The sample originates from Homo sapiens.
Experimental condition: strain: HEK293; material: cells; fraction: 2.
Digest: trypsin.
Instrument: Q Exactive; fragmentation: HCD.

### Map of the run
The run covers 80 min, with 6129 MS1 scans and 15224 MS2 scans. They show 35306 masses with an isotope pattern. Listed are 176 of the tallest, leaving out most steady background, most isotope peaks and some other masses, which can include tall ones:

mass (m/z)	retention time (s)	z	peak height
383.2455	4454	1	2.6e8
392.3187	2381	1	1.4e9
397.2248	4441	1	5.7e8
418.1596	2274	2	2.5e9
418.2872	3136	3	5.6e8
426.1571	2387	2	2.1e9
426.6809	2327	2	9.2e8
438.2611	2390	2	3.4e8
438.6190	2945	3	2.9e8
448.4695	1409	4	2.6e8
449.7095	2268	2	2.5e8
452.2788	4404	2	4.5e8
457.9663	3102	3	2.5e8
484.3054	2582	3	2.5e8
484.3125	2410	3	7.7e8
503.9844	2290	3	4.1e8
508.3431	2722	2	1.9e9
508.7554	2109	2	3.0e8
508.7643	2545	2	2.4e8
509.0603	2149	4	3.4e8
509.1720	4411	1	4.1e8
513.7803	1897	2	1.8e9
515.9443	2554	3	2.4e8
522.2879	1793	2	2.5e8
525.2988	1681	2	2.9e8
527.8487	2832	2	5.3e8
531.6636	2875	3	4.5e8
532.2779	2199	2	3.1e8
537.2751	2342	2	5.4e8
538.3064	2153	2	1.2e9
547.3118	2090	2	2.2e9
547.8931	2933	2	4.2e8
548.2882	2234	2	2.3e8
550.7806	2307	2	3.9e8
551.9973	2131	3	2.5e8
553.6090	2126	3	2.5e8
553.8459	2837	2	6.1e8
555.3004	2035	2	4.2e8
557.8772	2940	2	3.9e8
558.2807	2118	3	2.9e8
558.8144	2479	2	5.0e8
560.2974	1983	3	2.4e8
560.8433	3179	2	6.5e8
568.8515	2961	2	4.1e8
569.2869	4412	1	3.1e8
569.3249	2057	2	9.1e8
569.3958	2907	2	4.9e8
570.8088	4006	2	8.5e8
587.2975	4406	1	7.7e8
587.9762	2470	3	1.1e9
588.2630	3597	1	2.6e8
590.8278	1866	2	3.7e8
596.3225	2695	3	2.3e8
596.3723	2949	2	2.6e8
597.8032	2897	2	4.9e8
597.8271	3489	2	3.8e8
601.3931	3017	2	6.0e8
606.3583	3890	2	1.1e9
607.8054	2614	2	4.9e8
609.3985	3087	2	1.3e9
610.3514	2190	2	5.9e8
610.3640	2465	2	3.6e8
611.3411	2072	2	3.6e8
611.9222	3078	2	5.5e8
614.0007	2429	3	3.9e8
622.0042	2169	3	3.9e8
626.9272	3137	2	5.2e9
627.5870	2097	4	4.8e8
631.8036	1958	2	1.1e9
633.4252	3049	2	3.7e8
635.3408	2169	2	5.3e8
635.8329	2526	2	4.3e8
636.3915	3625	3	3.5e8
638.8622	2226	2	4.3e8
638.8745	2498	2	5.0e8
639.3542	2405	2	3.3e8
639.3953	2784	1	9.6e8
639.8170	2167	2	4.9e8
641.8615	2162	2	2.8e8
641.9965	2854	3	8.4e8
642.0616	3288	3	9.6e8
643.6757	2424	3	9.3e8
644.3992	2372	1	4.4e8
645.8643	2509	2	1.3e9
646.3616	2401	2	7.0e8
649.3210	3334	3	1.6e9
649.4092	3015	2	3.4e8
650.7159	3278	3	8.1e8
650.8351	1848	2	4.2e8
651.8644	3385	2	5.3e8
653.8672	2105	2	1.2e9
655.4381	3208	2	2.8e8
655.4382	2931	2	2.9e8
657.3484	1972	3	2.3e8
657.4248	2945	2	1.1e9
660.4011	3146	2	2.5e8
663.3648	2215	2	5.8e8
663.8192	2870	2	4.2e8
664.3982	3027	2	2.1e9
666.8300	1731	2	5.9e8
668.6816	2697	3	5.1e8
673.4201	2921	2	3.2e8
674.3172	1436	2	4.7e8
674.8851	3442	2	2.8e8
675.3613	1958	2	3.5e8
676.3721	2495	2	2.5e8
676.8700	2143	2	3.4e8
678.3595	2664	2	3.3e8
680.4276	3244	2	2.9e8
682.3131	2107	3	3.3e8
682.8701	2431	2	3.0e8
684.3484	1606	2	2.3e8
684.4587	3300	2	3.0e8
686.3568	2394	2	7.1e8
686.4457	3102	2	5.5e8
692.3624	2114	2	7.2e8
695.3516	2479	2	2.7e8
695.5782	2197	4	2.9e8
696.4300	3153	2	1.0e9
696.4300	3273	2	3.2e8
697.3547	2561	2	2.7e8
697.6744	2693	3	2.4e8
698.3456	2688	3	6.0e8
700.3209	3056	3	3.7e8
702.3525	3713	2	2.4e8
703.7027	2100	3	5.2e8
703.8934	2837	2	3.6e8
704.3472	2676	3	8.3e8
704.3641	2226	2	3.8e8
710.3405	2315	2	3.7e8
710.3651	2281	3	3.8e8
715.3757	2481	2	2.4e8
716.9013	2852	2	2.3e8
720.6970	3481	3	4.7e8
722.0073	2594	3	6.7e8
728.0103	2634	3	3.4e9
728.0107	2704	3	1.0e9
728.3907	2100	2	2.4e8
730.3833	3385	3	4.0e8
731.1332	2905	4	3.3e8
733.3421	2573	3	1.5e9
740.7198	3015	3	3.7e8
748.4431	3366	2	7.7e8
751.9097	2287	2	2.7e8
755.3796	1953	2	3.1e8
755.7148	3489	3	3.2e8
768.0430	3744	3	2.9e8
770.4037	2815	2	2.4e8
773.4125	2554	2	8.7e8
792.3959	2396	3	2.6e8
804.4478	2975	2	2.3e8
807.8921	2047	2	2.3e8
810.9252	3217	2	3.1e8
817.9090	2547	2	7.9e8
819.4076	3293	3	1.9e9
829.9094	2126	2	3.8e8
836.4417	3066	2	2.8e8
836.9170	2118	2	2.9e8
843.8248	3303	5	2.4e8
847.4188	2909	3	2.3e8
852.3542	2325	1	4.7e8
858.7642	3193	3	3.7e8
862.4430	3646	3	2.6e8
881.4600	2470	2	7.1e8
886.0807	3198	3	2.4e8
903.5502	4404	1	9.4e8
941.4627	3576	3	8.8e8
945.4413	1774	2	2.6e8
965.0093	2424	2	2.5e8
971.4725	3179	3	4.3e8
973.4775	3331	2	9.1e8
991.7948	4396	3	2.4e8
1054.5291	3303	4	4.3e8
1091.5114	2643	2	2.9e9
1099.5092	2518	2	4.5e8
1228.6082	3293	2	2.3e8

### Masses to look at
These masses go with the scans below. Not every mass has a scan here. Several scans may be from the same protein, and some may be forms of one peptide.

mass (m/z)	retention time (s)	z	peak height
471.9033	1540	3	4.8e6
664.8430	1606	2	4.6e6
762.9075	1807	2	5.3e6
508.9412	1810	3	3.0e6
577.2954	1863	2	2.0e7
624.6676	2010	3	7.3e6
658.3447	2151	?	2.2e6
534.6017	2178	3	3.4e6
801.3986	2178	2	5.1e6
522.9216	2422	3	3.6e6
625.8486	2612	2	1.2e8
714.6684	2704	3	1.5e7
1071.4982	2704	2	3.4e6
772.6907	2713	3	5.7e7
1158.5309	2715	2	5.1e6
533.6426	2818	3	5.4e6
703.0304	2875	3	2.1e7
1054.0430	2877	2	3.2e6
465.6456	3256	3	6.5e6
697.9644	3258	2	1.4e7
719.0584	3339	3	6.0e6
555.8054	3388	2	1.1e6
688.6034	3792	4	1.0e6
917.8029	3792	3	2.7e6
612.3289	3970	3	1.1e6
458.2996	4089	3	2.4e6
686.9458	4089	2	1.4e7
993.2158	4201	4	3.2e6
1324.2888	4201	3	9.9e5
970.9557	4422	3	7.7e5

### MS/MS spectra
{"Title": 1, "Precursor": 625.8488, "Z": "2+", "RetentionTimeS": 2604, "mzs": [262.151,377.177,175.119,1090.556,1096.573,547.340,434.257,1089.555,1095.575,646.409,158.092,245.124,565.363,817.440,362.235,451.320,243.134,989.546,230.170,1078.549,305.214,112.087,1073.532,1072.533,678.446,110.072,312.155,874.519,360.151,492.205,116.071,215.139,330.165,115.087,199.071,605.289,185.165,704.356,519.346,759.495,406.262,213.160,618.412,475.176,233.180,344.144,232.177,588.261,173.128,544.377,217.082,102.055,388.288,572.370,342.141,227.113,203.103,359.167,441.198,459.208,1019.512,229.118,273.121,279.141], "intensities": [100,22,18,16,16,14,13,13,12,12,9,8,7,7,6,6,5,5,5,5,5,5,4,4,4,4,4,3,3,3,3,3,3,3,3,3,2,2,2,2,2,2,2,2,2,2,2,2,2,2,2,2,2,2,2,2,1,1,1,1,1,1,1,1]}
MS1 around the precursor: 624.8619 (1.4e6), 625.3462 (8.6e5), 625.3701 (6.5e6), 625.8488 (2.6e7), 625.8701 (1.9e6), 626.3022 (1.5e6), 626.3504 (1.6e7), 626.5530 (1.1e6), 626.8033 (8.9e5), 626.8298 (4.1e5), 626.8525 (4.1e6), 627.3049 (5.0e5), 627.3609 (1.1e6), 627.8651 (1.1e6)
Fragment ions:
* 175.119 = y_1
* 262.151 = y_2
* 377.177 = y_3
* 492.205 = y_4
* 605.289 = y_5
* 704.356 = y_6
* 817.440 = y_7
* 434.257 = b_1
* 547.340 = b_2
* 646.409 = b_3
* 759.495 = b_4
* 874.519 = b_5
* 989.546 = b_6
* 158.092 = y_1-NH3
* 245.124 = y_2-NH3
* 359.167 = y_3-H2O
* 360.151 = y_3-NH3
* 475.176 = y_4-NH3
* 588.261 = y_5-NH3
* 406.262 = a_1
* 519.346 = a_2
* 618.412 = a_3
* 185.165 = internal-LV-CO
* 213.160 = internal-LV
* 229.118 = internal-LD
* 344.144 = internal-LDN[Deamidated]
* 102.055 = immonium E
* 112.087 = immonium R-NH3
* 305.214 = whole tag
Proposed sequence: [TMTpro]-ELVLDN[Deamidated]SR (0.99)
Source protein: Acidic leucine-rich nuclear phosphoprotein 32 family member A (ANP32A, P39687)

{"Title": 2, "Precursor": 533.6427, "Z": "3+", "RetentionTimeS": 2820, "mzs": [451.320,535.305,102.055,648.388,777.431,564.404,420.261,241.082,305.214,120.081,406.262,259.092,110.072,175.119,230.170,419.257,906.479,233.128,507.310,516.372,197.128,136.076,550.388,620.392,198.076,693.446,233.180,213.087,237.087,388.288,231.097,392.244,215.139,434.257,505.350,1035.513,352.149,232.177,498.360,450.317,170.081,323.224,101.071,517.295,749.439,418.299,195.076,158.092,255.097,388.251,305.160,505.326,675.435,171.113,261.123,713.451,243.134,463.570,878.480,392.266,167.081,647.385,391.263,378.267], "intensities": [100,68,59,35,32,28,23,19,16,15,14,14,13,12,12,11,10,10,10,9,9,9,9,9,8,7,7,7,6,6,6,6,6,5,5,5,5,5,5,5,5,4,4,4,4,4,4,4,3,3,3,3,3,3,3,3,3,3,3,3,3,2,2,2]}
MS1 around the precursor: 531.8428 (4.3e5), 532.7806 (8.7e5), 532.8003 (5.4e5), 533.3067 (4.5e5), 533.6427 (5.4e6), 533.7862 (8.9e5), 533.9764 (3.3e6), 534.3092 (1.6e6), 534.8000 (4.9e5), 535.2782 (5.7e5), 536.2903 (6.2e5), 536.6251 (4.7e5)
Fragment ions:
* 451.320 = y_1
* 564.404 = y_2
* 693.446 = y_3
* 406.262 = b_1
* 535.305 = b_2
* 648.388 = b_3
* 777.431 = b_4
* 906.479 = b_5
* 1035.513 = b_6
* 675.435 = y_3-H2O
* 517.295 = b_2-H2O
* 378.267 = a_1
* 507.310 = a_2
* 620.392 = a_3
* 749.439 = a_4
* 878.480 = a_5
* 215.139 = internal-EI-CO
* 231.097 = internal-EE-CO
* 241.082 = internal-EE-H2O
* 243.134 = internal-EI
* 259.092 = internal-EE
* 102.055 = immonium E
* 305.214 = whole tag
Proposed sequence: [TMTpro]-TEIEEELK[TMTpro] (0.99)
Source protein: Bcl-2-like protein 13 (BCL2L13, Q9BXK5)

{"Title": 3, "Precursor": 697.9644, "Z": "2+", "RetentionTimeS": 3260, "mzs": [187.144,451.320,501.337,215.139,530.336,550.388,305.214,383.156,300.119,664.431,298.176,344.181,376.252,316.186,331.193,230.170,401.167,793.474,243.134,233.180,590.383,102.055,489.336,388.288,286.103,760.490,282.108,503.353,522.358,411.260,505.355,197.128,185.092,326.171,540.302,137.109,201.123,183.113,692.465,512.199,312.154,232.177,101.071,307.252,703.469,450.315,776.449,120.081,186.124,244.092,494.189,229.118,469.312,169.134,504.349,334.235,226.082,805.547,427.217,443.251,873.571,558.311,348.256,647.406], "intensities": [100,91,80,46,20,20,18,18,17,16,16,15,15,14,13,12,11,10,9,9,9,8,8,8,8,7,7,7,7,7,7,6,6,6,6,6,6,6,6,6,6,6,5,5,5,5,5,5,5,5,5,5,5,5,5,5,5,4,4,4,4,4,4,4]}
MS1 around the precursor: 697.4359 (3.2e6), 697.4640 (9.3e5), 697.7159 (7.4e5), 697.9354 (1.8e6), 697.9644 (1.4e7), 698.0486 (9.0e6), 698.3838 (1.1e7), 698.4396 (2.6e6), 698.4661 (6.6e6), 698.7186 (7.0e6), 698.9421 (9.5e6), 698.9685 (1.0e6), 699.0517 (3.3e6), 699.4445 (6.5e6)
Fragment ions:
* 451.320 = y_1
* 522.358 = y_2
* 692.465 = y_4
* 805.547 = y_5
* 376.252 = b_1
* 489.336 = b_2
* 590.383 = b_3
* 703.469 = b_4
* 760.490 = b_5
* 873.571 = b_6
* 504.349 = y_2-H2O
* 501.337 = y_7-H2O²⁺
* 348.256 = a_1
* 305.214 = whole tag
Proposed sequence: [TMTpro]-ALTLGLAK[TMTpro] (0.99)
Source protein: Protein PAXX (PAXX, Q9BUH6)

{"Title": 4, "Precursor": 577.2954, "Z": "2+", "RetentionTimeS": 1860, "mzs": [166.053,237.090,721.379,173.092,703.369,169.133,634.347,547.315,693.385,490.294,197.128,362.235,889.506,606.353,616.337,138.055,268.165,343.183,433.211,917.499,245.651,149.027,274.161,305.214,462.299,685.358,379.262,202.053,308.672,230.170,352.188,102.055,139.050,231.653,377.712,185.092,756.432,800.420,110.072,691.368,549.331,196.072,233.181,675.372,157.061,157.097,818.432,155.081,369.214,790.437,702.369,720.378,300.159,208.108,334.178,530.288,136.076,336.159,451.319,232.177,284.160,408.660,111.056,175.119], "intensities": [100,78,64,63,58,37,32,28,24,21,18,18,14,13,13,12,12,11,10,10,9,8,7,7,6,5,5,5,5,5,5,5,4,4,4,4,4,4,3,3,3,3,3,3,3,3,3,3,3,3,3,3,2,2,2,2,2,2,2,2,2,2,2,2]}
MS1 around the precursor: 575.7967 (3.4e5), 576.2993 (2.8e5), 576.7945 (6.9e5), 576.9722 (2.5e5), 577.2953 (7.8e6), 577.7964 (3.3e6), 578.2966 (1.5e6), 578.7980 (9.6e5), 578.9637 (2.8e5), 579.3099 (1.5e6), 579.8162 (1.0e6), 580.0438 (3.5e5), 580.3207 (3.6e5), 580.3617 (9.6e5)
Fragment ions:
* 166.053 = y_1
* 237.090 = y_2
* 336.159 = y_3
* 433.211 = y_4
* 362.235 = b_1
* 490.294 = b_2
* 547.315 = b_3
* 634.347 = b_4
* 721.379 = b_5
* 818.432 = b_6
* 917.499 = b_7
* 102.055 = y_1-CH4SO
* 173.092 = y_2-CH4SO
* 369.214 = y_4-CH4SO
* 530.288 = b_3-NH3
* 616.337 = b_4-H2O
* 703.369 = b_5-H2O
* 800.420 = b_6-H2O
* 462.299 = a_2
* 606.353 = a_4
* 693.385 = a_5
* 790.437 = a_6
* 889.506 = a_7
* 157.097 = internal-SP-CO
* 169.133 = internal-PV-CO
* 185.092 = internal-SP
* 197.128 = internal-PV
* 268.165 = internal-PVA
* 284.160 = internal-SPV
* 305.214 = whole tag
Proposed sequence: [TMTpro]-GQGSSPVAM[Oxidation] (0.99)
Source protein: Vinculin (VCL, P18206)

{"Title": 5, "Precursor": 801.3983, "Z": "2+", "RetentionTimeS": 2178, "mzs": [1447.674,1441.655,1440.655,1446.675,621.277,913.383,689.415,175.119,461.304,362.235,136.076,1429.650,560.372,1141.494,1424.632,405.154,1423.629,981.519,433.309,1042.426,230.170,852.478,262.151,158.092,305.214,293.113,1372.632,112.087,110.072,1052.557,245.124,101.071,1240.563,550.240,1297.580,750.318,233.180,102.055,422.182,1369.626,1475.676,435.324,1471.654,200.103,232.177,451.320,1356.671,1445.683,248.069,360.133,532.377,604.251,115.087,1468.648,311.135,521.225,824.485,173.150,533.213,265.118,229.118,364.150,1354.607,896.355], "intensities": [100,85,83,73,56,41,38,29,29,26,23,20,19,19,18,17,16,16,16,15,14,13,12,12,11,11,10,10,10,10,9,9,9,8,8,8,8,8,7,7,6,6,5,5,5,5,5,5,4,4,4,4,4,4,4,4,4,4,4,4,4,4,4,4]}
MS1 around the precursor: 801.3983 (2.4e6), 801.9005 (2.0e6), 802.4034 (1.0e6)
Fragment ions:
* 175.119 = y_1
* 262.151 = y_2
* 422.182 = y_3
* 550.240 = y_4
* 621.277 = y_5
* 750.318 = y_6
* 913.383 = y_7
* 1042.426 = y_8
* 1141.494 = y_9
* 1240.563 = y_10
* 362.235 = b_1
* 461.304 = b_2
* 560.372 = b_3
* 689.415 = b_4
* 852.478 = b_5
* 981.519 = b_6
* 1052.557 = b_7
* 158.092 = y_1-NH3
* 245.124 = y_2-NH3
* 405.154 = y_3-NH3
* 533.213 = y_4-NH3
* 604.251 = y_5-NH3
* 896.355 = y_7-NH3
* 433.309 = a_2
* 532.377 = a_3
* 824.485 = a_5
* 200.103 = internal-AQ
* 229.118 = internal-VE
* 248.069 = internal-C[Carbamidomethyl]S
* 265.118 = internal-EY-CO
* 293.113 = internal-EY
* 360.133 = internal-AQC[Carbamidomethyl]
* 364.150 = internal-YEA
* 521.225 = internal-VEYE
* 101.071 = immonium Q
* 102.055 = immonium E
* 112.087 = immonium R-NH3
* 136.076 = immonium Y
* 305.214 = whole tag
Proposed sequence: [TMTpro]-GVVEYEAQC[Carbamidomethyl]SR (0.99)
Source protein: DNA-directed RNA polymerase III subunit RPC3 (POLR3C, Q9BUI4)

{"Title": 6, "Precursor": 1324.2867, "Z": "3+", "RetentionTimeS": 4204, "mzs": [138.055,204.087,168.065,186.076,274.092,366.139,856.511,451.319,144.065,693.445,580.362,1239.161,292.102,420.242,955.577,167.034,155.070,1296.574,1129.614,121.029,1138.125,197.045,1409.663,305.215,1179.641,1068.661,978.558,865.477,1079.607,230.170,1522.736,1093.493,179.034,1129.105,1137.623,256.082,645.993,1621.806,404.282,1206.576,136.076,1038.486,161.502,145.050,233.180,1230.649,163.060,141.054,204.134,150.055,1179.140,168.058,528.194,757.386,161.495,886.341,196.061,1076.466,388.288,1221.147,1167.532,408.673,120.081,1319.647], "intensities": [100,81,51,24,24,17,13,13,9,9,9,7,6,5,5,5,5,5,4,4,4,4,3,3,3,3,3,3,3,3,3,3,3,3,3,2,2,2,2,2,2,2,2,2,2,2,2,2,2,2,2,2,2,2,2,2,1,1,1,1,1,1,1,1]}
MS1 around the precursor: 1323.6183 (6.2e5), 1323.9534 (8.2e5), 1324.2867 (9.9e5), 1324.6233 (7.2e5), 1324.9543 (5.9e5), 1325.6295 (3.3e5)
Fragment ions:
* 451.319 = y_1
* 580.362 = y_2
* 693.445 = y_3
* 856.511 = y_4
* 955.577 = y_5
* 1068.661 = y_6
* 420.242 = b_1
* 1093.493 = b_7
* 1206.576 = b_8
* 1076.466 = b_7-NH3
* 138.055 = ox HexNAc fragment
* 144.065 = ox HexNAc fragment
* 168.065 = ox HexNAc-2H2O
* 186.076 = ox HexNAc-H2O
* 204.087 = ox HexNAc
* 366.139 = ox HexHexNAc
* 528.194 = ox Hex2HexNAc
* 1137.623 = Y0²⁺
* 1239.161 = Y1²⁺
* 136.076 = immonium Y
* 305.215 = whole tag
* 1138.125 = Y0²⁺ M+1
Proposed sequence: [TMTpro]-DNATEEEILVYLEK[TMTpro] carrying about 1696 Da of N-glycan of unsettled composition, taking the precursor as the M+1 isotope peak (0.90)
Source protein: Prosaposin (PSAP, P07602)

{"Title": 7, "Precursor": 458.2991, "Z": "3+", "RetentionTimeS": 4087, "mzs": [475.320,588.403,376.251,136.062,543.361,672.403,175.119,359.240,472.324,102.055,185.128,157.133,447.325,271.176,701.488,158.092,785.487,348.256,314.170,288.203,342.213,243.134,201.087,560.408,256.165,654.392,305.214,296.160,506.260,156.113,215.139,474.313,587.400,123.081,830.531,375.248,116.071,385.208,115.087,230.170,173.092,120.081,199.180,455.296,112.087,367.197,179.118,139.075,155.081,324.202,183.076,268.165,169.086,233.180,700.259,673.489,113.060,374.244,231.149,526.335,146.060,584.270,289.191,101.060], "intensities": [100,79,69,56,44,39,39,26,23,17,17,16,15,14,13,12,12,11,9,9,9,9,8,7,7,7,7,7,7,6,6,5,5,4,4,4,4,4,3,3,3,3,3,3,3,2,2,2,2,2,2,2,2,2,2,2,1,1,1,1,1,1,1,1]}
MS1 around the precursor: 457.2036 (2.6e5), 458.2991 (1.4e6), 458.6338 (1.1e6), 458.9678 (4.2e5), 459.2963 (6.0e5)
Fragment ions:
* 175.119 = y_1
* 288.203 = y_2
* 359.240 = y_3
* 472.324 = y_4
* 543.361 = y_5
* 672.403 = y_6
* 785.487 = y_7
* 376.251 = b_1
* 475.320 = b_2
* 588.403 = b_3
* 701.488 = b_4
* 830.531 = b_5
* 158.092 = y_1-NH3
* 271.176 = y_2-NH3
* 342.213 = y_3-NH3
* 455.296 = y_4-NH3
* 526.335 = y_5-NH3
* 654.392 = y_6-H2O
* 348.256 = a_1
* 447.325 = a_2
* 560.408 = a_3
* 673.489 = a_4
* 157.133 = internal-AL-CO
* 173.092 = internal-EA-CO
* 183.076 = internal-EA-H2O
* 185.128 = internal-AL
* 201.087 = internal-EA
* 215.139 = internal-LE-CO
* 243.134 = internal-LE
* 256.165 = internal-ALA
* 296.160 = internal-LEA-H2O
* 314.170 = internal-LEA
* 385.208 = internal-EALA
* 102.055 = immonium E
* 112.087 = immonium R-NH3
* 305.214 = whole tag
Proposed sequence: [TMTpro]-AVLLEALALR (0.99)
Source protein: COP9 signalosome complex subunit 7a (COPS7A, Q9UBW8)

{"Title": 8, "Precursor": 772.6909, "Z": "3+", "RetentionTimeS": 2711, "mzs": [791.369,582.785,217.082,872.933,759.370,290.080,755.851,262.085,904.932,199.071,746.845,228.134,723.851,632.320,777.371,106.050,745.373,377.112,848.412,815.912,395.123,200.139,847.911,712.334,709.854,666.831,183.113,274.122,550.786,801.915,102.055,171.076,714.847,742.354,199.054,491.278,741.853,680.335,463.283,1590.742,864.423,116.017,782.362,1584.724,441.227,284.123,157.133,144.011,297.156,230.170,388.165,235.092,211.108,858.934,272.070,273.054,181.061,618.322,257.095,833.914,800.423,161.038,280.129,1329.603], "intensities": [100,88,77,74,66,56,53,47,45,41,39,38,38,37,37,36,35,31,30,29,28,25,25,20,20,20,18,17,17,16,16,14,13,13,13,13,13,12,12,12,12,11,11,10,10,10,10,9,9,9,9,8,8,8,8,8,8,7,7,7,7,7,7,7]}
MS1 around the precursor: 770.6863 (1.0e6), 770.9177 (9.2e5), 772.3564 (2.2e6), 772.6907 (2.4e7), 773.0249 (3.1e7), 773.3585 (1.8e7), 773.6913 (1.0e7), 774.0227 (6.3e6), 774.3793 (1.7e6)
Fragment ions:
* 106.050 = y_1
* 235.092 = y_2
* 395.123 = y_3
* 491.278 = b_2
* 441.227 = b_5²⁺
* 582.785 = b_8²⁺
* 632.320 = b_9²⁺
* 712.334 = b_10²⁺
* 755.851 = b_11²⁺
* 791.369 = b_12²⁺
* 847.911 = b_13²⁺
* 904.932 = b_14²⁺
* 217.082 = y_2-H2O
* 377.112 = y_3-H2O
* 864.423 = b_5-NH3
* 746.845 = b_11-H2O²⁺
* 782.362 = b_12-H2O²⁺
* 463.283 = a_2
* 200.139 = internal-LN-CO
* 228.134 = internal-LN
* 262.085 = internal-C[Carbamidomethyl]E-CO
* 272.070 = internal-C[Carbamidomethyl]E-H2O
* 274.122 = internal-LC[Carbamidomethyl]
* 284.123 = internal-PGE
* 290.080 = internal-C[Carbamidomethyl]E
* 388.165 = internal-NLC[Carbamidomethyl]
* 102.055 = immonium E
* 848.412 = b_13²⁺ M+1
Proposed sequence: [TMTpro]-GEM[Oxidation]SRPGEVC[Carbamidomethyl]SALNLC[Carbamidomethyl]ES (0.99)
Source protein: Prosaposin (PSAP, P07602)

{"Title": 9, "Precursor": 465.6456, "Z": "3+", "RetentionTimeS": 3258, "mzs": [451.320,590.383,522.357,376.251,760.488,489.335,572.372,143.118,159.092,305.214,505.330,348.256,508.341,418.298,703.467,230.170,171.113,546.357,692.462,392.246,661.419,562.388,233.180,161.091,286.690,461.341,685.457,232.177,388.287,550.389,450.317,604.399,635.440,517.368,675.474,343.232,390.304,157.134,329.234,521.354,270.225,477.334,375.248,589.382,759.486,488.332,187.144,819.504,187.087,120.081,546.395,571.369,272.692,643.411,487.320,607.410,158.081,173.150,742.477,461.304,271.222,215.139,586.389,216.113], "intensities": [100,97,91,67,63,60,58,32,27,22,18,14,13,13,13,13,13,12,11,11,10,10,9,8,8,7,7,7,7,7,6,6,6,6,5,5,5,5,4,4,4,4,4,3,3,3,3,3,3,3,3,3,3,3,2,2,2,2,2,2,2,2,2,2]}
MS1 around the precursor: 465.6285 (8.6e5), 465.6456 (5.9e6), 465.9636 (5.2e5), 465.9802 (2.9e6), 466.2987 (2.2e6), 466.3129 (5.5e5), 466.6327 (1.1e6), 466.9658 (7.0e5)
Same neutral mass as scan 3, in a different charge state and at about the same time. Shared peaks include scan 3's b_1, b_2, b_3, b_4, b_5, y_1, y_2 and y_4.
Fragment ions:
* 451.320 = y_1
* 522.357 = y_2
* 635.440 = y_3
* 692.462 = y_4
* 376.251 = b_1
* 489.335 = b_2
* 590.383 = b_3
* 703.467 = b_4
* 760.488 = b_5
* 505.330 = y_2-NH3
* 572.372 = b_3-H2O
* 685.457 = b_4-H2O
* 742.477 = b_5-H2O
* 348.256 = a_1
* 461.341 = a_2
* 562.388 = a_3
* 675.474 = a_4
* 143.118 = internal-LG-CO
* 171.113 = internal-LG
* 187.144 = internal-LT-CO
* 215.139 = internal-LT
* 305.214 = whole tag
Proposed sequence: [TMTpro]-ALTLGLAK[TMTpro] (0.99)
Source protein: Protein PAXX (PAXX, Q9BUH6)

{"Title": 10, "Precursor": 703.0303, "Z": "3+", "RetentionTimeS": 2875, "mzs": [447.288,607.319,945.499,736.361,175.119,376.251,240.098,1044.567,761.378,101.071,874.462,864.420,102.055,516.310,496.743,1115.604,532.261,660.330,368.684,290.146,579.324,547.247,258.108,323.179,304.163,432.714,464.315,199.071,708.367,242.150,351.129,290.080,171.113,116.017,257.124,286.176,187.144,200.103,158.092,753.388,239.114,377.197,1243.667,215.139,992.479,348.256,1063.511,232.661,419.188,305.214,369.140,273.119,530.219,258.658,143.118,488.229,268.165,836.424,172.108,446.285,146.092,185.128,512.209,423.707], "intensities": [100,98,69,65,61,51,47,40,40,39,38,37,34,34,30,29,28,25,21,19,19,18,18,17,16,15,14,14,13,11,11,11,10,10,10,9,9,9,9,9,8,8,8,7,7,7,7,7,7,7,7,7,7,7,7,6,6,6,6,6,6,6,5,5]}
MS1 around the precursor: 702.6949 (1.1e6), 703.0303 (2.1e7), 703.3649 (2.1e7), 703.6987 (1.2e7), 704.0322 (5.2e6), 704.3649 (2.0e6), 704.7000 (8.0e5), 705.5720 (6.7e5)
Fragment ions:
* 175.119 = y_1
* 290.146 = y_2
* 419.188 = y_3
* 547.247 = y_4
* 660.330 = y_5
* 761.378 = y_6
* 874.462 = y_7
* 945.499 = y_8
* 1044.567 = y_9
* 1115.604 = y_10
* 1243.667 = y_11
* 376.251 = b_1
* 447.288 = b_2
* 607.319 = b_3
* 736.361 = b_4
* 864.420 = b_5
* 992.479 = b_6
* 1063.511 = b_7
* 158.092 = y_1-NH3
* 273.119 = y_2-NH3
* 530.219 = y_4-NH3
* 348.256 = a_1
* 579.324 = a_3
* 708.367 = a_4
* 836.424 = a_5
* 143.118 = internal-AV-CO
* 171.113 = internal-AV
* 172.108 = internal-QA-CO
* 185.128 = internal-AL
* 187.144 = internal-LT-CO
* 200.103 = internal-QA
* 215.139 = internal-LT
* 240.098 = internal-EQ-H2O
* 242.150 = internal-LQ
* 257.124 = internal-QQ
* 258.108 = internal-EQ
* 268.165 = internal-ALT-H2O
* 286.176 = internal-ALT
* 290.080 = internal-C[Carbamidomethyl]E
* 101.071 = immonium Q
* 102.055 = immonium E
* 305.214 = whole tag
Proposed sequence: [TMTpro]-AAC[Carbamidomethyl]EQQAVALTLQEDR (0.99)
Source protein: Protein PAXX (PAXX, Q9BUH6)

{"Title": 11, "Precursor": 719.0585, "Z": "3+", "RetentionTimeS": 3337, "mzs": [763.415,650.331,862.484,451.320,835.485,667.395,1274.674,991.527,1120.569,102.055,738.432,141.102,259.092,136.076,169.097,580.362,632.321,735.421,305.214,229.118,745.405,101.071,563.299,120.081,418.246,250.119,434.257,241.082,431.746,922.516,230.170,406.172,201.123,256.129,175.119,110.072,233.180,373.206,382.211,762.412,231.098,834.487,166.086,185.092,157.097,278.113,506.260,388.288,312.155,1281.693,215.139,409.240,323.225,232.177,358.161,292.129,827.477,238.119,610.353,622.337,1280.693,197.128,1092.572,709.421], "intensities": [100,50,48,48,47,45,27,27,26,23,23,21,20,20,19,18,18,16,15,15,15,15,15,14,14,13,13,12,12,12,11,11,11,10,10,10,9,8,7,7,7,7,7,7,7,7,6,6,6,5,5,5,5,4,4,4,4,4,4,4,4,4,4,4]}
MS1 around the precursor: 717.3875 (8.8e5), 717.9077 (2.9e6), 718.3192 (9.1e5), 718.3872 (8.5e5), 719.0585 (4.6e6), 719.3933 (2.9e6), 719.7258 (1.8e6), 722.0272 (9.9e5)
Fragment ions:
* 451.320 = y_1
* 580.362 = y_2
* 667.395 = y_3
* 738.432 = y_4
* 835.485 = y_5
* 418.246 = y_5²⁺
* 922.516 = y_6
* 434.257 = b_1
* 563.299 = b_2
* 650.331 = b_3
* 763.415 = b_4
* 862.484 = b_5
* 991.527 = b_6
* 1120.569 = b_7
* 409.240 = y_5-H2O²⁺
* 632.321 = b_3-H2O
* 745.405 = b_4-H2O
* 622.337 = a_3
* 735.421 = a_4
* 834.487 = a_5
* 1092.572 = a_7
* 141.102 = internal-PA-CO
* 157.097 = internal-SP-CO
* 169.097 = internal-PA
* 185.092 = internal-SP
* 201.123 = internal-SL
* 229.118 = internal-VE
* 231.098 = internal-EE-CO
* 238.119 = internal-SPA-H2O
* 241.082 = internal-EE-H2O
* 256.129 = internal-SPA
* 259.092 = internal-EE
* 358.161 = internal-VEE
* 102.055 = immonium E
* 305.214 = whole tag
Proposed sequence: [TMTpro]-EESLVEELSPASEK[TMTpro] (0.99)
Source protein: Bcl-2-like protein 13 (BCL2L13, Q9BXK5)

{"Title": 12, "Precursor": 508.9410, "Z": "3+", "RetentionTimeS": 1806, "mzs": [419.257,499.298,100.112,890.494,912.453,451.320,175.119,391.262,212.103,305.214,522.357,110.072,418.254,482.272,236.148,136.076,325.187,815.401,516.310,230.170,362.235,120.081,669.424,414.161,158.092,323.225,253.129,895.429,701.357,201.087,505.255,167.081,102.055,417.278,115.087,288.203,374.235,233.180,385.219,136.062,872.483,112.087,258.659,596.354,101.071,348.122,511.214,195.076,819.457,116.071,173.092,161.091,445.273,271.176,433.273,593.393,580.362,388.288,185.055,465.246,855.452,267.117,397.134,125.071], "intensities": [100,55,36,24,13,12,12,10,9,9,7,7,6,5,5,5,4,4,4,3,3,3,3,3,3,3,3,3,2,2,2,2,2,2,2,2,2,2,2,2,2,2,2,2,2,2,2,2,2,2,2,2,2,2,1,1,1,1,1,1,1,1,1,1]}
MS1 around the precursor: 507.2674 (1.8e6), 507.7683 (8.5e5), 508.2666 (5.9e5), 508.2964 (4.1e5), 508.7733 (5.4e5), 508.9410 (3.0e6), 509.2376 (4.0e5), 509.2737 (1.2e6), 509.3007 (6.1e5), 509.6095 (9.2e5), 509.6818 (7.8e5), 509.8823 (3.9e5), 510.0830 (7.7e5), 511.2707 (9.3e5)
Fragment ions:
* 175.119 = y_1
* 288.203 = y_2
* 499.298 = y_4
* 701.357 = y_6
* 815.401 = y_7
* 912.453 = y_8
* 505.255 = y_9²⁺
* 419.257 = b_1
* 516.310 = b_2
* 158.092 = y_1-NH3
* 271.176 = y_2-NH3
* 385.219 = y_3-NH3
* 482.272 = y_4-NH3
* 895.429 = y_8-NH3
* 391.262 = a_1
* 212.103 = internal-PN
* 325.187 = internal-PNL
* 414.161 = internal-PNSD
* 511.214 = internal-PPNSD
* 112.087 = immonium R-NH3
* 305.214 = whole tag
Proposed sequence: [TMTpro]-NPPPNSDPNLR (0.99)
Source protein: Far upstream element-binding protein 3 (FUBP3, Q96I24)

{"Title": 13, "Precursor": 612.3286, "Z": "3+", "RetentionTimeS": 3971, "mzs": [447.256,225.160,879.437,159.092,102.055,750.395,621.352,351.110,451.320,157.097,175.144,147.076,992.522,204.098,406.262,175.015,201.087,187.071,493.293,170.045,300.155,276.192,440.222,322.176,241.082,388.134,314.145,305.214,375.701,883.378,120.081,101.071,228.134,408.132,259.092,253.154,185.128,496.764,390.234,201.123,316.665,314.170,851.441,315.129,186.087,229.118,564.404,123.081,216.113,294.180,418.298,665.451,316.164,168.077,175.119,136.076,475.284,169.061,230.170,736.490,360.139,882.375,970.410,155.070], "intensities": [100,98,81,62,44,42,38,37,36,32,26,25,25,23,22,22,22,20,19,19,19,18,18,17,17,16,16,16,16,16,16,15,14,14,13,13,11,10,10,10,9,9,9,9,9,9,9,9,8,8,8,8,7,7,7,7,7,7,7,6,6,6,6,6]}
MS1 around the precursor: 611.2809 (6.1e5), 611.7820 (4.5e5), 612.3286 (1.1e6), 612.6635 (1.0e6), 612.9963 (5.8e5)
Fragment ions:
* 147.076 = y_1
* 204.098 = y_2
* 406.262 = b_1
* 493.293 = b_2
* 621.352 = b_3
* 750.395 = b_4
* 879.437 = b_5
* 992.522 = b_6
* 186.087 = y_2-H2O
* 187.071 = y_2-NH3
* 314.145 = y_3-H2O
* 315.129 = y_3-NH3
* 475.284 = b_2-H2O
* 851.441 = a_5
* 300.155 = internal-AEV
* 314.170 = internal-LAE
* 101.071 = immonium Q
* 102.055 = immonium E
* 305.214 = whole tag
Proposed sequence: [TMTpro]-TSQEELLAEVVQGQ (0.99)
Source protein: Zinc finger CCCH domain-containing protein 14 (ZC3H14, Q6PJT7)

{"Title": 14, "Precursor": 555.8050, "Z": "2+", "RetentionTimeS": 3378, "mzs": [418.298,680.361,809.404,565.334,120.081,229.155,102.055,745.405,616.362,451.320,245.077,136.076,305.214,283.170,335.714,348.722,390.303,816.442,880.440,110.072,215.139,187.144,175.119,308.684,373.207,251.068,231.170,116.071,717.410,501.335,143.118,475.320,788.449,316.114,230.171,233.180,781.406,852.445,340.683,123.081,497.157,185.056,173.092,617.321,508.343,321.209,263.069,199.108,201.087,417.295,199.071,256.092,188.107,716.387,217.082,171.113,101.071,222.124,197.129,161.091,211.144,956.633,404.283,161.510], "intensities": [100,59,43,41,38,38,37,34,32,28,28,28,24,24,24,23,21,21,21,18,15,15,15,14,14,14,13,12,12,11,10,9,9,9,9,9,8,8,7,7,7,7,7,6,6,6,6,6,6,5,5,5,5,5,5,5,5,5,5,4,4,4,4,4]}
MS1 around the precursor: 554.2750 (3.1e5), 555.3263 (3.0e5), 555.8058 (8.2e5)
Fragment ions:
* 231.170 = y_2
* 418.298 = b_1
* 565.334 = b_2
* 680.361 = b_3
* 809.404 = b_4
* 880.440 = b_5
* 501.335 = b_2-CH4SO
* 616.362 = b_3-CH4SO
* 745.405 = b_4-CH4SO
* 816.442 = b_5-CH4SO
* 390.303 = a_1
* 781.406 = a_4
* 852.445 = a_5
* 316.114 = internal-DEA
* 102.055 = immonium E
* 305.214 = whole tag
Proposed sequence: [TMTpro]-LM[Oxidation]DEAVL (0.95)
Source protein: Stalled ribosome sensor GCN1 (GCN1, Q92616)

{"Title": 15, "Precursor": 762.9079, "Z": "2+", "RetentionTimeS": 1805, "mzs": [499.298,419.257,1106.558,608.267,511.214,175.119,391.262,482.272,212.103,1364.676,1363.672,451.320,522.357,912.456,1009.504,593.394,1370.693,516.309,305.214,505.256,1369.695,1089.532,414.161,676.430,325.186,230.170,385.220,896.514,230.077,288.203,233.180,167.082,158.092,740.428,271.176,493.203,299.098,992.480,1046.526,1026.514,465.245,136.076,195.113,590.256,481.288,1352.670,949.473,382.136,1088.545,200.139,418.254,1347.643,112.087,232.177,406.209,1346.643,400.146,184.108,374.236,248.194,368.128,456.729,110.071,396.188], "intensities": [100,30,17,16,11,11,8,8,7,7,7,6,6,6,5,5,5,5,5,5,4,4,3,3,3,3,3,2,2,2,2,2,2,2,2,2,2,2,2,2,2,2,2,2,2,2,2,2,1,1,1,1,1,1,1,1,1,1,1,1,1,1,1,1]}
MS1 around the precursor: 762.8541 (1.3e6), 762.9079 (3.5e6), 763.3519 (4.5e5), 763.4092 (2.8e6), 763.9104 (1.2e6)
Same neutral mass as scan 12, at another charge and at about the same time. The peaks in common include scan 12's b_1, b_2, y_1, y_2, y_4, y_8 and y_9²⁺.
Fragment ions:
* 175.119 = y_1
* 288.203 = y_2
* 499.298 = y_4
* 912.456 = y_8
* 456.729 = y_8²⁺
* 1009.504 = y_9
* 505.256 = y_9²⁺
* 1106.558 = y_10
* 419.257 = b_1
* 516.309 = b_2
* 1026.514 = b_7
* 158.092 = y_1-NH3
* 271.176 = y_2-NH3
* 385.220 = y_3-NH3
* 481.288 = y_4-H2O
* 482.272 = y_4-NH3
* 992.480 = y_9-NH3
* 1088.545 = y_10-H2O
* 1089.532 = y_10-NH3
* 391.262 = a_1
* 184.108 = internal-PN-CO
* 195.113 = internal-PP
* 212.103 = internal-PN
* 325.186 = internal-PNL
* 396.188 = internal-PPNS
* 406.209 = internal-PPPN
* 414.161 = internal-PNSD
* 511.214 = internal-PPNSD
* 608.267 = internal-PPPNSD
* 112.087 = immonium R-NH3
* 305.214 = whole tag
Proposed sequence: [TMTpro]-NPPPNSDPNLR (0.99)
Source protein: Far upstream element-binding protein 3 (FUBP3, Q96I24)

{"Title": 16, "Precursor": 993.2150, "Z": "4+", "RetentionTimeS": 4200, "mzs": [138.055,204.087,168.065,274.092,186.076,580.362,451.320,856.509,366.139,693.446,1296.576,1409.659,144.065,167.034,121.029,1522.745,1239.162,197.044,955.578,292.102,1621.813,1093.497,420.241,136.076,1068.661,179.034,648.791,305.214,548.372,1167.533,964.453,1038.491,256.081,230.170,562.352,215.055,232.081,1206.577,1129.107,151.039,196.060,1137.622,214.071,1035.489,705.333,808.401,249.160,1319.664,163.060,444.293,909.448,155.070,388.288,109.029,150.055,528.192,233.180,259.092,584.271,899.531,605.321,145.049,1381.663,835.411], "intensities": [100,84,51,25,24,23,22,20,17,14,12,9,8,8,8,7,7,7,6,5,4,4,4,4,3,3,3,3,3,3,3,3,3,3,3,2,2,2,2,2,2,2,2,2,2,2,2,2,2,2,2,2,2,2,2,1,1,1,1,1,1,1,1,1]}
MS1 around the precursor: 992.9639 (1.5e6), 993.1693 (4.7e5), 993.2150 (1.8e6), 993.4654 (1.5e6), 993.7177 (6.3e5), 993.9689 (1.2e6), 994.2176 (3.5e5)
Fragment ions:
* 451.320 = y_1
* 580.362 = y_2
* 693.446 = y_3
* 856.509 = y_4
* 955.578 = y_5
* 1068.661 = y_6
* 420.241 = b_1
* 605.321 = b_3
* 835.411 = b_5
* 964.453 = b_6
* 1093.497 = b_7
* 1206.577 = b_8
* 1319.664 = b_9
* 562.352 = y_2-H2O
* 138.055 = ox HexNAc fragment
* 144.065 = ox HexNAc fragment
* 168.065 = ox HexNAc-2H2O
* 186.076 = ox HexNAc-H2O
* 204.087 = ox HexNAc
* 366.139 = ox HexHexNAc
* 528.192 = ox Hex2HexNAc
* 1137.622 = Y0²⁺
* 1239.162 = Y1²⁺
* 259.092 = internal-EE
* 136.076 = immonium Y
* 305.214 = whole tag
Proposed sequence: [TMTpro]-DNATEEEILVYLEK[TMTpro], glycosylated (about 1696 Da of glycan, composition uncertain) (0.90)
Source protein: Prosaposin (PSAP, P07602)

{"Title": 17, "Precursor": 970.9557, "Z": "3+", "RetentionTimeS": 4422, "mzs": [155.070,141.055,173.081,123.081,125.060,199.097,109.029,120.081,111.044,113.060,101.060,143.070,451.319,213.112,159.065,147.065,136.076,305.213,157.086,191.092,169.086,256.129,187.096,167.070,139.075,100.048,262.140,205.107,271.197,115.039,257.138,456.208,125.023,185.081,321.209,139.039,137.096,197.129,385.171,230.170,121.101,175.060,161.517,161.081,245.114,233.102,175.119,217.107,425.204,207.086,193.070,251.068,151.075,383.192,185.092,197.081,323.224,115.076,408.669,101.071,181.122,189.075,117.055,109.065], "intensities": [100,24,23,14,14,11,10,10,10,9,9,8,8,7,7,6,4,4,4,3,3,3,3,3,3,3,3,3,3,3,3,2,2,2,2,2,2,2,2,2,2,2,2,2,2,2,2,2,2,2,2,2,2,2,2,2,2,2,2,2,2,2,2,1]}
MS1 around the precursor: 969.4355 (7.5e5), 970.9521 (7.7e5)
Fragment ions: no ion series assigned
Proposed sequence: none found

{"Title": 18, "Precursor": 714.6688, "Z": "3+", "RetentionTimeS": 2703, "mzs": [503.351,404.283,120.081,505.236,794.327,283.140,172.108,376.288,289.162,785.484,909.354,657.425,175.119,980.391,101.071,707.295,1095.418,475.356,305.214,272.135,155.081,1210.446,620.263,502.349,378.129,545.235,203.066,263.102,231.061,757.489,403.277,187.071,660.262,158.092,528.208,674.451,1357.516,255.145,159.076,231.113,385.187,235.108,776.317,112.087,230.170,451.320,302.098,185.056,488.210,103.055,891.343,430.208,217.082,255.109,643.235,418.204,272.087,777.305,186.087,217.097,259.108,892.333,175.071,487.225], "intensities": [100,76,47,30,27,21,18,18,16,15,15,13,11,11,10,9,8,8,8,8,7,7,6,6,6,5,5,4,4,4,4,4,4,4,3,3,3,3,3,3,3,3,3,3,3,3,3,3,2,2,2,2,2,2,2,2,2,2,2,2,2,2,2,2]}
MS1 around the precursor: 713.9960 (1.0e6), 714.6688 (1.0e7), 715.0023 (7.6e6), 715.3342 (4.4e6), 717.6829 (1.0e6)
Fragment ions:
* 175.119 = y_1
* 289.162 = y_2
* 418.204 = y_3
* 505.236 = y_4
* 620.263 = y_5
* 707.295 = y_6
* 794.327 = y_7
* 909.354 = y_8
* 980.391 = y_9
* 1095.418 = y_10
* 1210.446 = y_11
* 1357.516 = y_12
* 404.283 = b_1
* 503.351 = b_2
* 657.425 = b_4
* 785.484 = b_5
* 158.092 = y_1-NH3
* 272.135 = y_2-NH3
* 487.225 = y_4-H2O
* 488.210 = y_4-NH3
* 776.317 = y_7-H2O
* 777.305 = y_7-NH3
* 891.343 = y_8-H2O
* 892.333 = y_8-NH3
* 376.288 = a_1
* 475.356 = a_2
* 757.489 = a_5
* 155.081 = internal-PG
* 159.076 = internal-DA-CO
* 175.071 = internal-SS
* 185.056 = internal-DS-H2O
* 186.087 = internal-GQ
* 187.071 = internal-DA
* 203.066 = internal-DS
* 217.082 = internal-SE
* 231.061 = internal-DD
* 235.108 = internal-FD-CO
* 263.102 = internal-FD
* 283.140 = internal-PGQ
* 302.098 = internal-DDA
* 378.129 = internal-FDD
* 430.208 = internal-PGQF
* 545.235 = internal-PGQFD
* 660.262 = internal-PGQFDD
* 101.071 = immonium Q
* 112.087 = immonium R-NH3
* 120.081 = immonium F
* 305.214 = whole tag
Proposed sequence: [TMTpro]-VVPGQFDDADSSDSENR (0.99)
Source protein: Serine/threonine-protein kinase RIO1 (RIOK1, Q9BRS2)

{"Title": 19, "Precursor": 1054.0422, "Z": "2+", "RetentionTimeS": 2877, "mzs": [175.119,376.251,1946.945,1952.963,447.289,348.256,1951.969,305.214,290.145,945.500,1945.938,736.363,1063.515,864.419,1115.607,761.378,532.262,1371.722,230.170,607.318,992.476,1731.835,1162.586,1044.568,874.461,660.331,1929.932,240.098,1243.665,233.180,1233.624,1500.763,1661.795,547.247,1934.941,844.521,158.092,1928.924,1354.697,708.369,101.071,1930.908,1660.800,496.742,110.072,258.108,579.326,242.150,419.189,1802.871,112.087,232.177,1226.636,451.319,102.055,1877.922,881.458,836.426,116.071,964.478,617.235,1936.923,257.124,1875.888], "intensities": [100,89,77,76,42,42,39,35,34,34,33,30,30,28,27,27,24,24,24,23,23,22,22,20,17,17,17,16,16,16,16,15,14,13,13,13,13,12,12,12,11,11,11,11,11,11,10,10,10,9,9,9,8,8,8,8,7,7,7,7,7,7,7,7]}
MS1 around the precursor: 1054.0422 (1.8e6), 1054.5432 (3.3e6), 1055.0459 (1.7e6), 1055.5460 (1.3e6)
The same neutral mass as scan 10, at another charge and at about the same time. Shared peaks include scan 10's y_4, y_5, y_6, y_7, y_8, y_9, y_10 and y_11.
Fragment ions:
* 175.119 = y_1
* 290.145 = y_2
* 419.189 = y_3
* 547.247 = y_4
* 660.331 = y_5
* 761.378 = y_6
* 874.461 = y_7
* 945.500 = y_8
* 1044.568 = y_9
* 1115.607 = y_10
* 1243.665 = y_11
* 1371.722 = y_12
* 1500.763 = y_13
* 1660.800 = y_14
* 1731.835 = y_15
* 376.251 = b_1
* 447.289 = b_2
* 607.318 = b_3
* 736.363 = b_4
* 864.419 = b_5
* 992.476 = b_6
* 1063.515 = b_7
* 1162.586 = b_8
* 1233.624 = b_9
* 158.092 = y_1-NH3
* 1226.636 = y_11-NH3
* 1354.697 = y_12-NH3
* 348.256 = a_1
* 579.326 = a_3
* 708.369 = a_4
* 836.426 = a_5
* 964.478 = a_6
* 240.098 = internal-EQ-H2O
* 242.150 = internal-LQ
* 257.124 = internal-QQ
* 258.108 = internal-EQ
* 101.071 = immonium Q
* 102.055 = immonium E
* 112.087 = immonium R-NH3
* 305.214 = whole tag
* 1661.795 = y_14 M+1
Proposed sequence: [TMTpro]-AAC[Carbamidomethyl]EQQAVALTLQEDR (0.99)
Source protein: Protein PAXX (PAXX, Q9BUH6)

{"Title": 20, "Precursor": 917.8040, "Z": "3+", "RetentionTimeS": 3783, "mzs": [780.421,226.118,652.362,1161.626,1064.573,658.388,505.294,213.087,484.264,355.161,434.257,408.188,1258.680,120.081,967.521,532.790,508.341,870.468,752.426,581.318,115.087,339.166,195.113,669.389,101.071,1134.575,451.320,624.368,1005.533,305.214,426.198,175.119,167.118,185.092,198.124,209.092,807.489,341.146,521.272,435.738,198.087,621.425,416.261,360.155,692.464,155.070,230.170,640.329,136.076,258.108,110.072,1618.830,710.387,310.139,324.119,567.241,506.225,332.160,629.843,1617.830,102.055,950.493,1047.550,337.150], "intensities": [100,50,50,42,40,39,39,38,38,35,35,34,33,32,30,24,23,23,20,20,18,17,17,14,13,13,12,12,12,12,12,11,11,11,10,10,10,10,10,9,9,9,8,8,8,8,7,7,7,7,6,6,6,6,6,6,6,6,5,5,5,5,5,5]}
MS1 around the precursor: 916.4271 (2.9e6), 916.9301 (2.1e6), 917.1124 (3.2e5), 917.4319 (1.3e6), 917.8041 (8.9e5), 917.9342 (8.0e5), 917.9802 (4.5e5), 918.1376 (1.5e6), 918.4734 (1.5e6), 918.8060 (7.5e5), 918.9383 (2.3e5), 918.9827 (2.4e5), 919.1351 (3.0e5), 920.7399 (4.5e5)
Fragment ions:
* 175.119 = y_1
* 416.261 = y_3
* 658.388 = y_5
* 870.468 = y_7
* 435.738 = y_7²⁺
* 967.521 = y_8
* 484.264 = y_8²⁺
* 1064.573 = y_9
* 532.790 = y_9²⁺
* 1161.626 = y_10
* 581.318 = y_10²⁺
* 1258.680 = y_11
* 629.843 = y_11²⁺
* 1617.830 = y_14
* 434.257 = b_1
* 505.294 = b_2
* 652.362 = b_3
* 780.421 = b_4
* 1005.533 = b_6
* 1134.575 = b_7
* 950.493 = y_8-NH3
* 1047.550 = y_9-NH3
* 624.368 = a_3
* 752.426 = a_4
* 167.118 = internal-PP-CO
* 185.092 = internal-PD-CO
* 195.113 = internal-PP
* 198.124 = internal-QP-CO
* 213.087 = internal-PD
* 226.118 = internal-QP
* 258.108 = internal-QE
* 310.139 = internal-PPD
* 337.150 = internal-PQE-H2O
* 355.161 = internal-PQE
* 360.155 = internal-PDF
* 567.241 = internal-PQEPD
* 101.071 = immonium Q
* 102.055 = immonium E
* 120.081 = immonium F
* 305.214 = whole tag
* 1618.830 = y_14 M+1
Proposed sequence: [TMTpro]-EAFQPQEPDFPPPPPDLEQLR (0.99)
Source protein: Vinculin (VCL, P18206)

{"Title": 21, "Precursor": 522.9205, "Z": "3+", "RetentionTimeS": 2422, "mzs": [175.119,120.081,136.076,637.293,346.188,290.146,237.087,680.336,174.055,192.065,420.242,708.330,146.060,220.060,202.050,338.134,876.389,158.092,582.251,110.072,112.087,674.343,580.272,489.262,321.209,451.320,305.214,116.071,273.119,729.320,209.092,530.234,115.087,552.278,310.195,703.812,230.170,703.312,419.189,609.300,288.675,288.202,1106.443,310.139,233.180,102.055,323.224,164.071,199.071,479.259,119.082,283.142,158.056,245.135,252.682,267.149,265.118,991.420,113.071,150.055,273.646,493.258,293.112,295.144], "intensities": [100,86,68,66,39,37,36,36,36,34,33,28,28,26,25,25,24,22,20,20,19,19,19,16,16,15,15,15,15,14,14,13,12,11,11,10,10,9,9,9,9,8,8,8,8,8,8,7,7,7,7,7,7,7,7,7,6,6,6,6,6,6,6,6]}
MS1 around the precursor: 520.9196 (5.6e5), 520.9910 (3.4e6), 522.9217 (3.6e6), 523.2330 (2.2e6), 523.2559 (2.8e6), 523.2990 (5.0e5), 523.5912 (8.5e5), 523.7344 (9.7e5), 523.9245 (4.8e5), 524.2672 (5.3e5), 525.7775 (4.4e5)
Fragment ions:
* 175.119 = y_1
* 290.146 = y_2
* 419.189 = y_3
* 582.251 = y_4
* 729.320 = y_5
* 876.389 = y_6
* 991.420 = y_7
* 1106.443 = y_8
* 288.675 = b_2²⁺
* 346.188 = b_3²⁺
* 493.258 = b_5²⁺
* 158.092 = y_1-NH3
* 273.119 = y_2-NH3
* 674.343 = b_3-NH3
* 102.055 = immonium E
* 112.087 = immonium R-NH3
* 120.081 = immonium F
* 136.076 = immonium Y
* 305.214 = whole tag
Proposed sequence: [TMTpro]-RDDFFYEDR (0.99)
Source protein: RNA-binding protein 7 (RBM7, Q9Y580)

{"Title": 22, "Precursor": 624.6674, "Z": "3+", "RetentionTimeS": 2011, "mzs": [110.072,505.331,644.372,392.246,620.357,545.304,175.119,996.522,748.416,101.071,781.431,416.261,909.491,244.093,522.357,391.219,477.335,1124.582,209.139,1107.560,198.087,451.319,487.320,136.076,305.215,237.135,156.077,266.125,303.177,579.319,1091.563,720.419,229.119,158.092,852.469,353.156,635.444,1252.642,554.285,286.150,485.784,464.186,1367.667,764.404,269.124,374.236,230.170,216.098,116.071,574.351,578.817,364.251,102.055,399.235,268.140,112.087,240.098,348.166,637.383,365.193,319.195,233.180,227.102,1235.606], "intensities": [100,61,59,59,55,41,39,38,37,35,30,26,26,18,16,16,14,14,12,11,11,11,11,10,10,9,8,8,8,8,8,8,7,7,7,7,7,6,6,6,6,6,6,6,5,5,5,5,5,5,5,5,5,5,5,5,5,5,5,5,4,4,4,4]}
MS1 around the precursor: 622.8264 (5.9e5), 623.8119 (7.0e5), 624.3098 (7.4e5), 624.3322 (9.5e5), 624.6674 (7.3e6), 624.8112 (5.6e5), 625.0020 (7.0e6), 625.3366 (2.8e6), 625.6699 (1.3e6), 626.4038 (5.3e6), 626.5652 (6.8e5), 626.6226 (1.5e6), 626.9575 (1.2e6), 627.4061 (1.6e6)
Fragment ions:
* 175.119 = y_1
* 303.177 = y_2
* 416.261 = y_3
* 545.304 = y_4
* 644.372 = y_5
* 781.431 = y_6
* 391.219 = y_6²⁺
* 852.469 = y_7
* 909.491 = y_8
* 996.522 = y_9
* 1124.582 = y_10
* 1252.642 = y_11
* 1367.667 = y_12
* 392.246 = b_1
* 505.331 = b_2
* 620.357 = b_3
* 748.416 = b_4
* 1091.563 = b_8
* 158.092 = y_1-NH3
* 286.150 = y_2-NH3
* 399.235 = y_3-NH3
* 764.404 = y_6-NH3
* 1107.560 = y_10-NH3
* 554.285 = y_10-NH3²⁺
* 1235.606 = y_11-NH3
* 487.320 = b_2-H2O
* 364.251 = a_1
* 477.335 = a_2
* 720.419 = a_4
* 198.087 = internal-QS-H2O
* 209.139 = internal-HV-CO
* 216.098 = internal-QS
* 229.119 = internal-IN[Deamidated]
* 237.135 = internal-HV
* 244.093 = internal-N[Deamidated]Q
* 266.125 = internal-GAH
* 353.156 = internal-SGAH
* 365.193 = internal-GAHV
* 101.071 = immonium Q
* 102.055 = immonium E
* 110.072 = immonium H
* 112.087 = immonium R-NH3
* 305.215 = whole tag
Proposed sequence: [TMTpro]-SIN[Deamidated]QQSGAHVELQR (0.99)
Source protein: Far upstream element-binding protein 3 (FUBP3, Q96I24)

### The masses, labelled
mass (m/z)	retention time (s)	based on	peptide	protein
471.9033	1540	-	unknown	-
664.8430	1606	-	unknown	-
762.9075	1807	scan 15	[TMTpro]-NPPPNSDPNLR	FUBP3
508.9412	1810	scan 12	[TMTpro]-NPPPNSDPNLR	FUBP3
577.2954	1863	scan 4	[TMTpro]-GQGSSPVAM[Oxidation]	VCL
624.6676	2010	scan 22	[TMTpro]-SIN[Deamidated]QQSGAHVELQR	FUBP3
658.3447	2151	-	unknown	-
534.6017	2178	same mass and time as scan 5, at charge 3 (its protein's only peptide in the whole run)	[TMTpro]-GVVEYEAQC[Carbamidomethyl]SR	POLR3C (rests on one peptide)
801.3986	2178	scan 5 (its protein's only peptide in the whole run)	[TMTpro]-GVVEYEAQC[Carbamidomethyl]SR	POLR3C (rests on one peptide)
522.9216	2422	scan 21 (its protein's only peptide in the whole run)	[TMTpro]-RDDFFYEDR	RBM7 (rests on one peptide)
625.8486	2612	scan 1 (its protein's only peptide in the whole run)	[TMTpro]-ELVLDN[Deamidated]SR	ANP32A (rests on one peptide)
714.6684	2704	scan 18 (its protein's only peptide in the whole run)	[TMTpro]-VVPGQFDDADSSDSENR	RIOK1 (rests on one peptide)
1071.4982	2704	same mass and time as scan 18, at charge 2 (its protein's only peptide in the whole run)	[TMTpro]-VVPGQFDDADSSDSENR	RIOK1 (rests on one peptide)
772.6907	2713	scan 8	[TMTpro]-GEM[Oxidation]SRPGEVC[Carbamidomethyl]SALNLC[Carbamidomethyl]ES	PSAP
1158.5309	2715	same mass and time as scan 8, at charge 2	[TMTpro]-GEM[Oxidation]SRPGEVC[Carbamidomethyl]SALNLC[Carbamidomethyl]ES	PSAP
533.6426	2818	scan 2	[TMTpro]-TEIEEELK[TMTpro]	BCL2L13
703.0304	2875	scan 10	[TMTpro]-AAC[Carbamidomethyl]EQQAVALTLQEDR	PAXX
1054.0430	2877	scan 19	[TMTpro]-AAC[Carbamidomethyl]EQQAVALTLQEDR	PAXX
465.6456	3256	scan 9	[TMTpro]-ALTLGLAK[TMTpro]	PAXX
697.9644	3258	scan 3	[TMTpro]-ALTLGLAK[TMTpro]	PAXX
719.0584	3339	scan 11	[TMTpro]-EESLVEELSPASEK[TMTpro]	BCL2L13
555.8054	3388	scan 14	[TMTpro]-LM[Oxidation]DEAVL	GCN1
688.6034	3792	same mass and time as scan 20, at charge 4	[TMTpro]-EAFQPQEPDFPPPPPDLEQLR	VCL
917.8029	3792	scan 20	[TMTpro]-EAFQPQEPDFPPPPPDLEQLR	VCL
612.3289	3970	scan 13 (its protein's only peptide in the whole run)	[TMTpro]-TSQEELLAEVVQGQ	ZC3H14 (rests on one peptide)
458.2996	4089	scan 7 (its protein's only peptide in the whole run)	[TMTpro]-AVLLEALALR	COPS7A (rests on one peptide)
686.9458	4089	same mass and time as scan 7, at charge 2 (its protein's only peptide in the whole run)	[TMTpro]-AVLLEALALR	COPS7A (rests on one peptide)
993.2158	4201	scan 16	[TMTpro]-DNATEEEILVYLEK[TMTpro] with an N-glycan of about 1696 Da, composition not settled	PSAP
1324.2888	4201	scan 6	[TMTpro]-DNATEEEILVYLEK[TMTpro] with an N-glycan of about 1696 Da, composition not settled, taking the precursor as the M+1 isotope peak	PSAP
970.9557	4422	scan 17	unknown	-

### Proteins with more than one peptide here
- Scans 2 and 11: 2 peptides of Bcl-2-like protein 13 (BCL2L13, Q9BXK5). These scans cover residues 61-68 and 418-431 of its 485 residues.
- Scans 3, 9, 10 and 19: 2 peptides of Protein PAXX (PAXX, Q9BUH6). These scans cover residues 78-93 and 123-130 of its 204 residues.
- Scans 4 and 20: 2 peptides of Vinculin (VCL, P18206). These scans cover residues 342-350 and 833-853 of its 1134 residues.
- Scans 6, 8 and 16: 2 peptides of Prosaposin (PSAP, P07602). These scans cover residues 79-92 and 123-140 of its 524 residues.
- Scans 12, 15 and 22: 2 peptides of Far upstream element-binding protein 3 (FUBP3, Q96I24). These scans cover residues 379-403 of its 572 residues.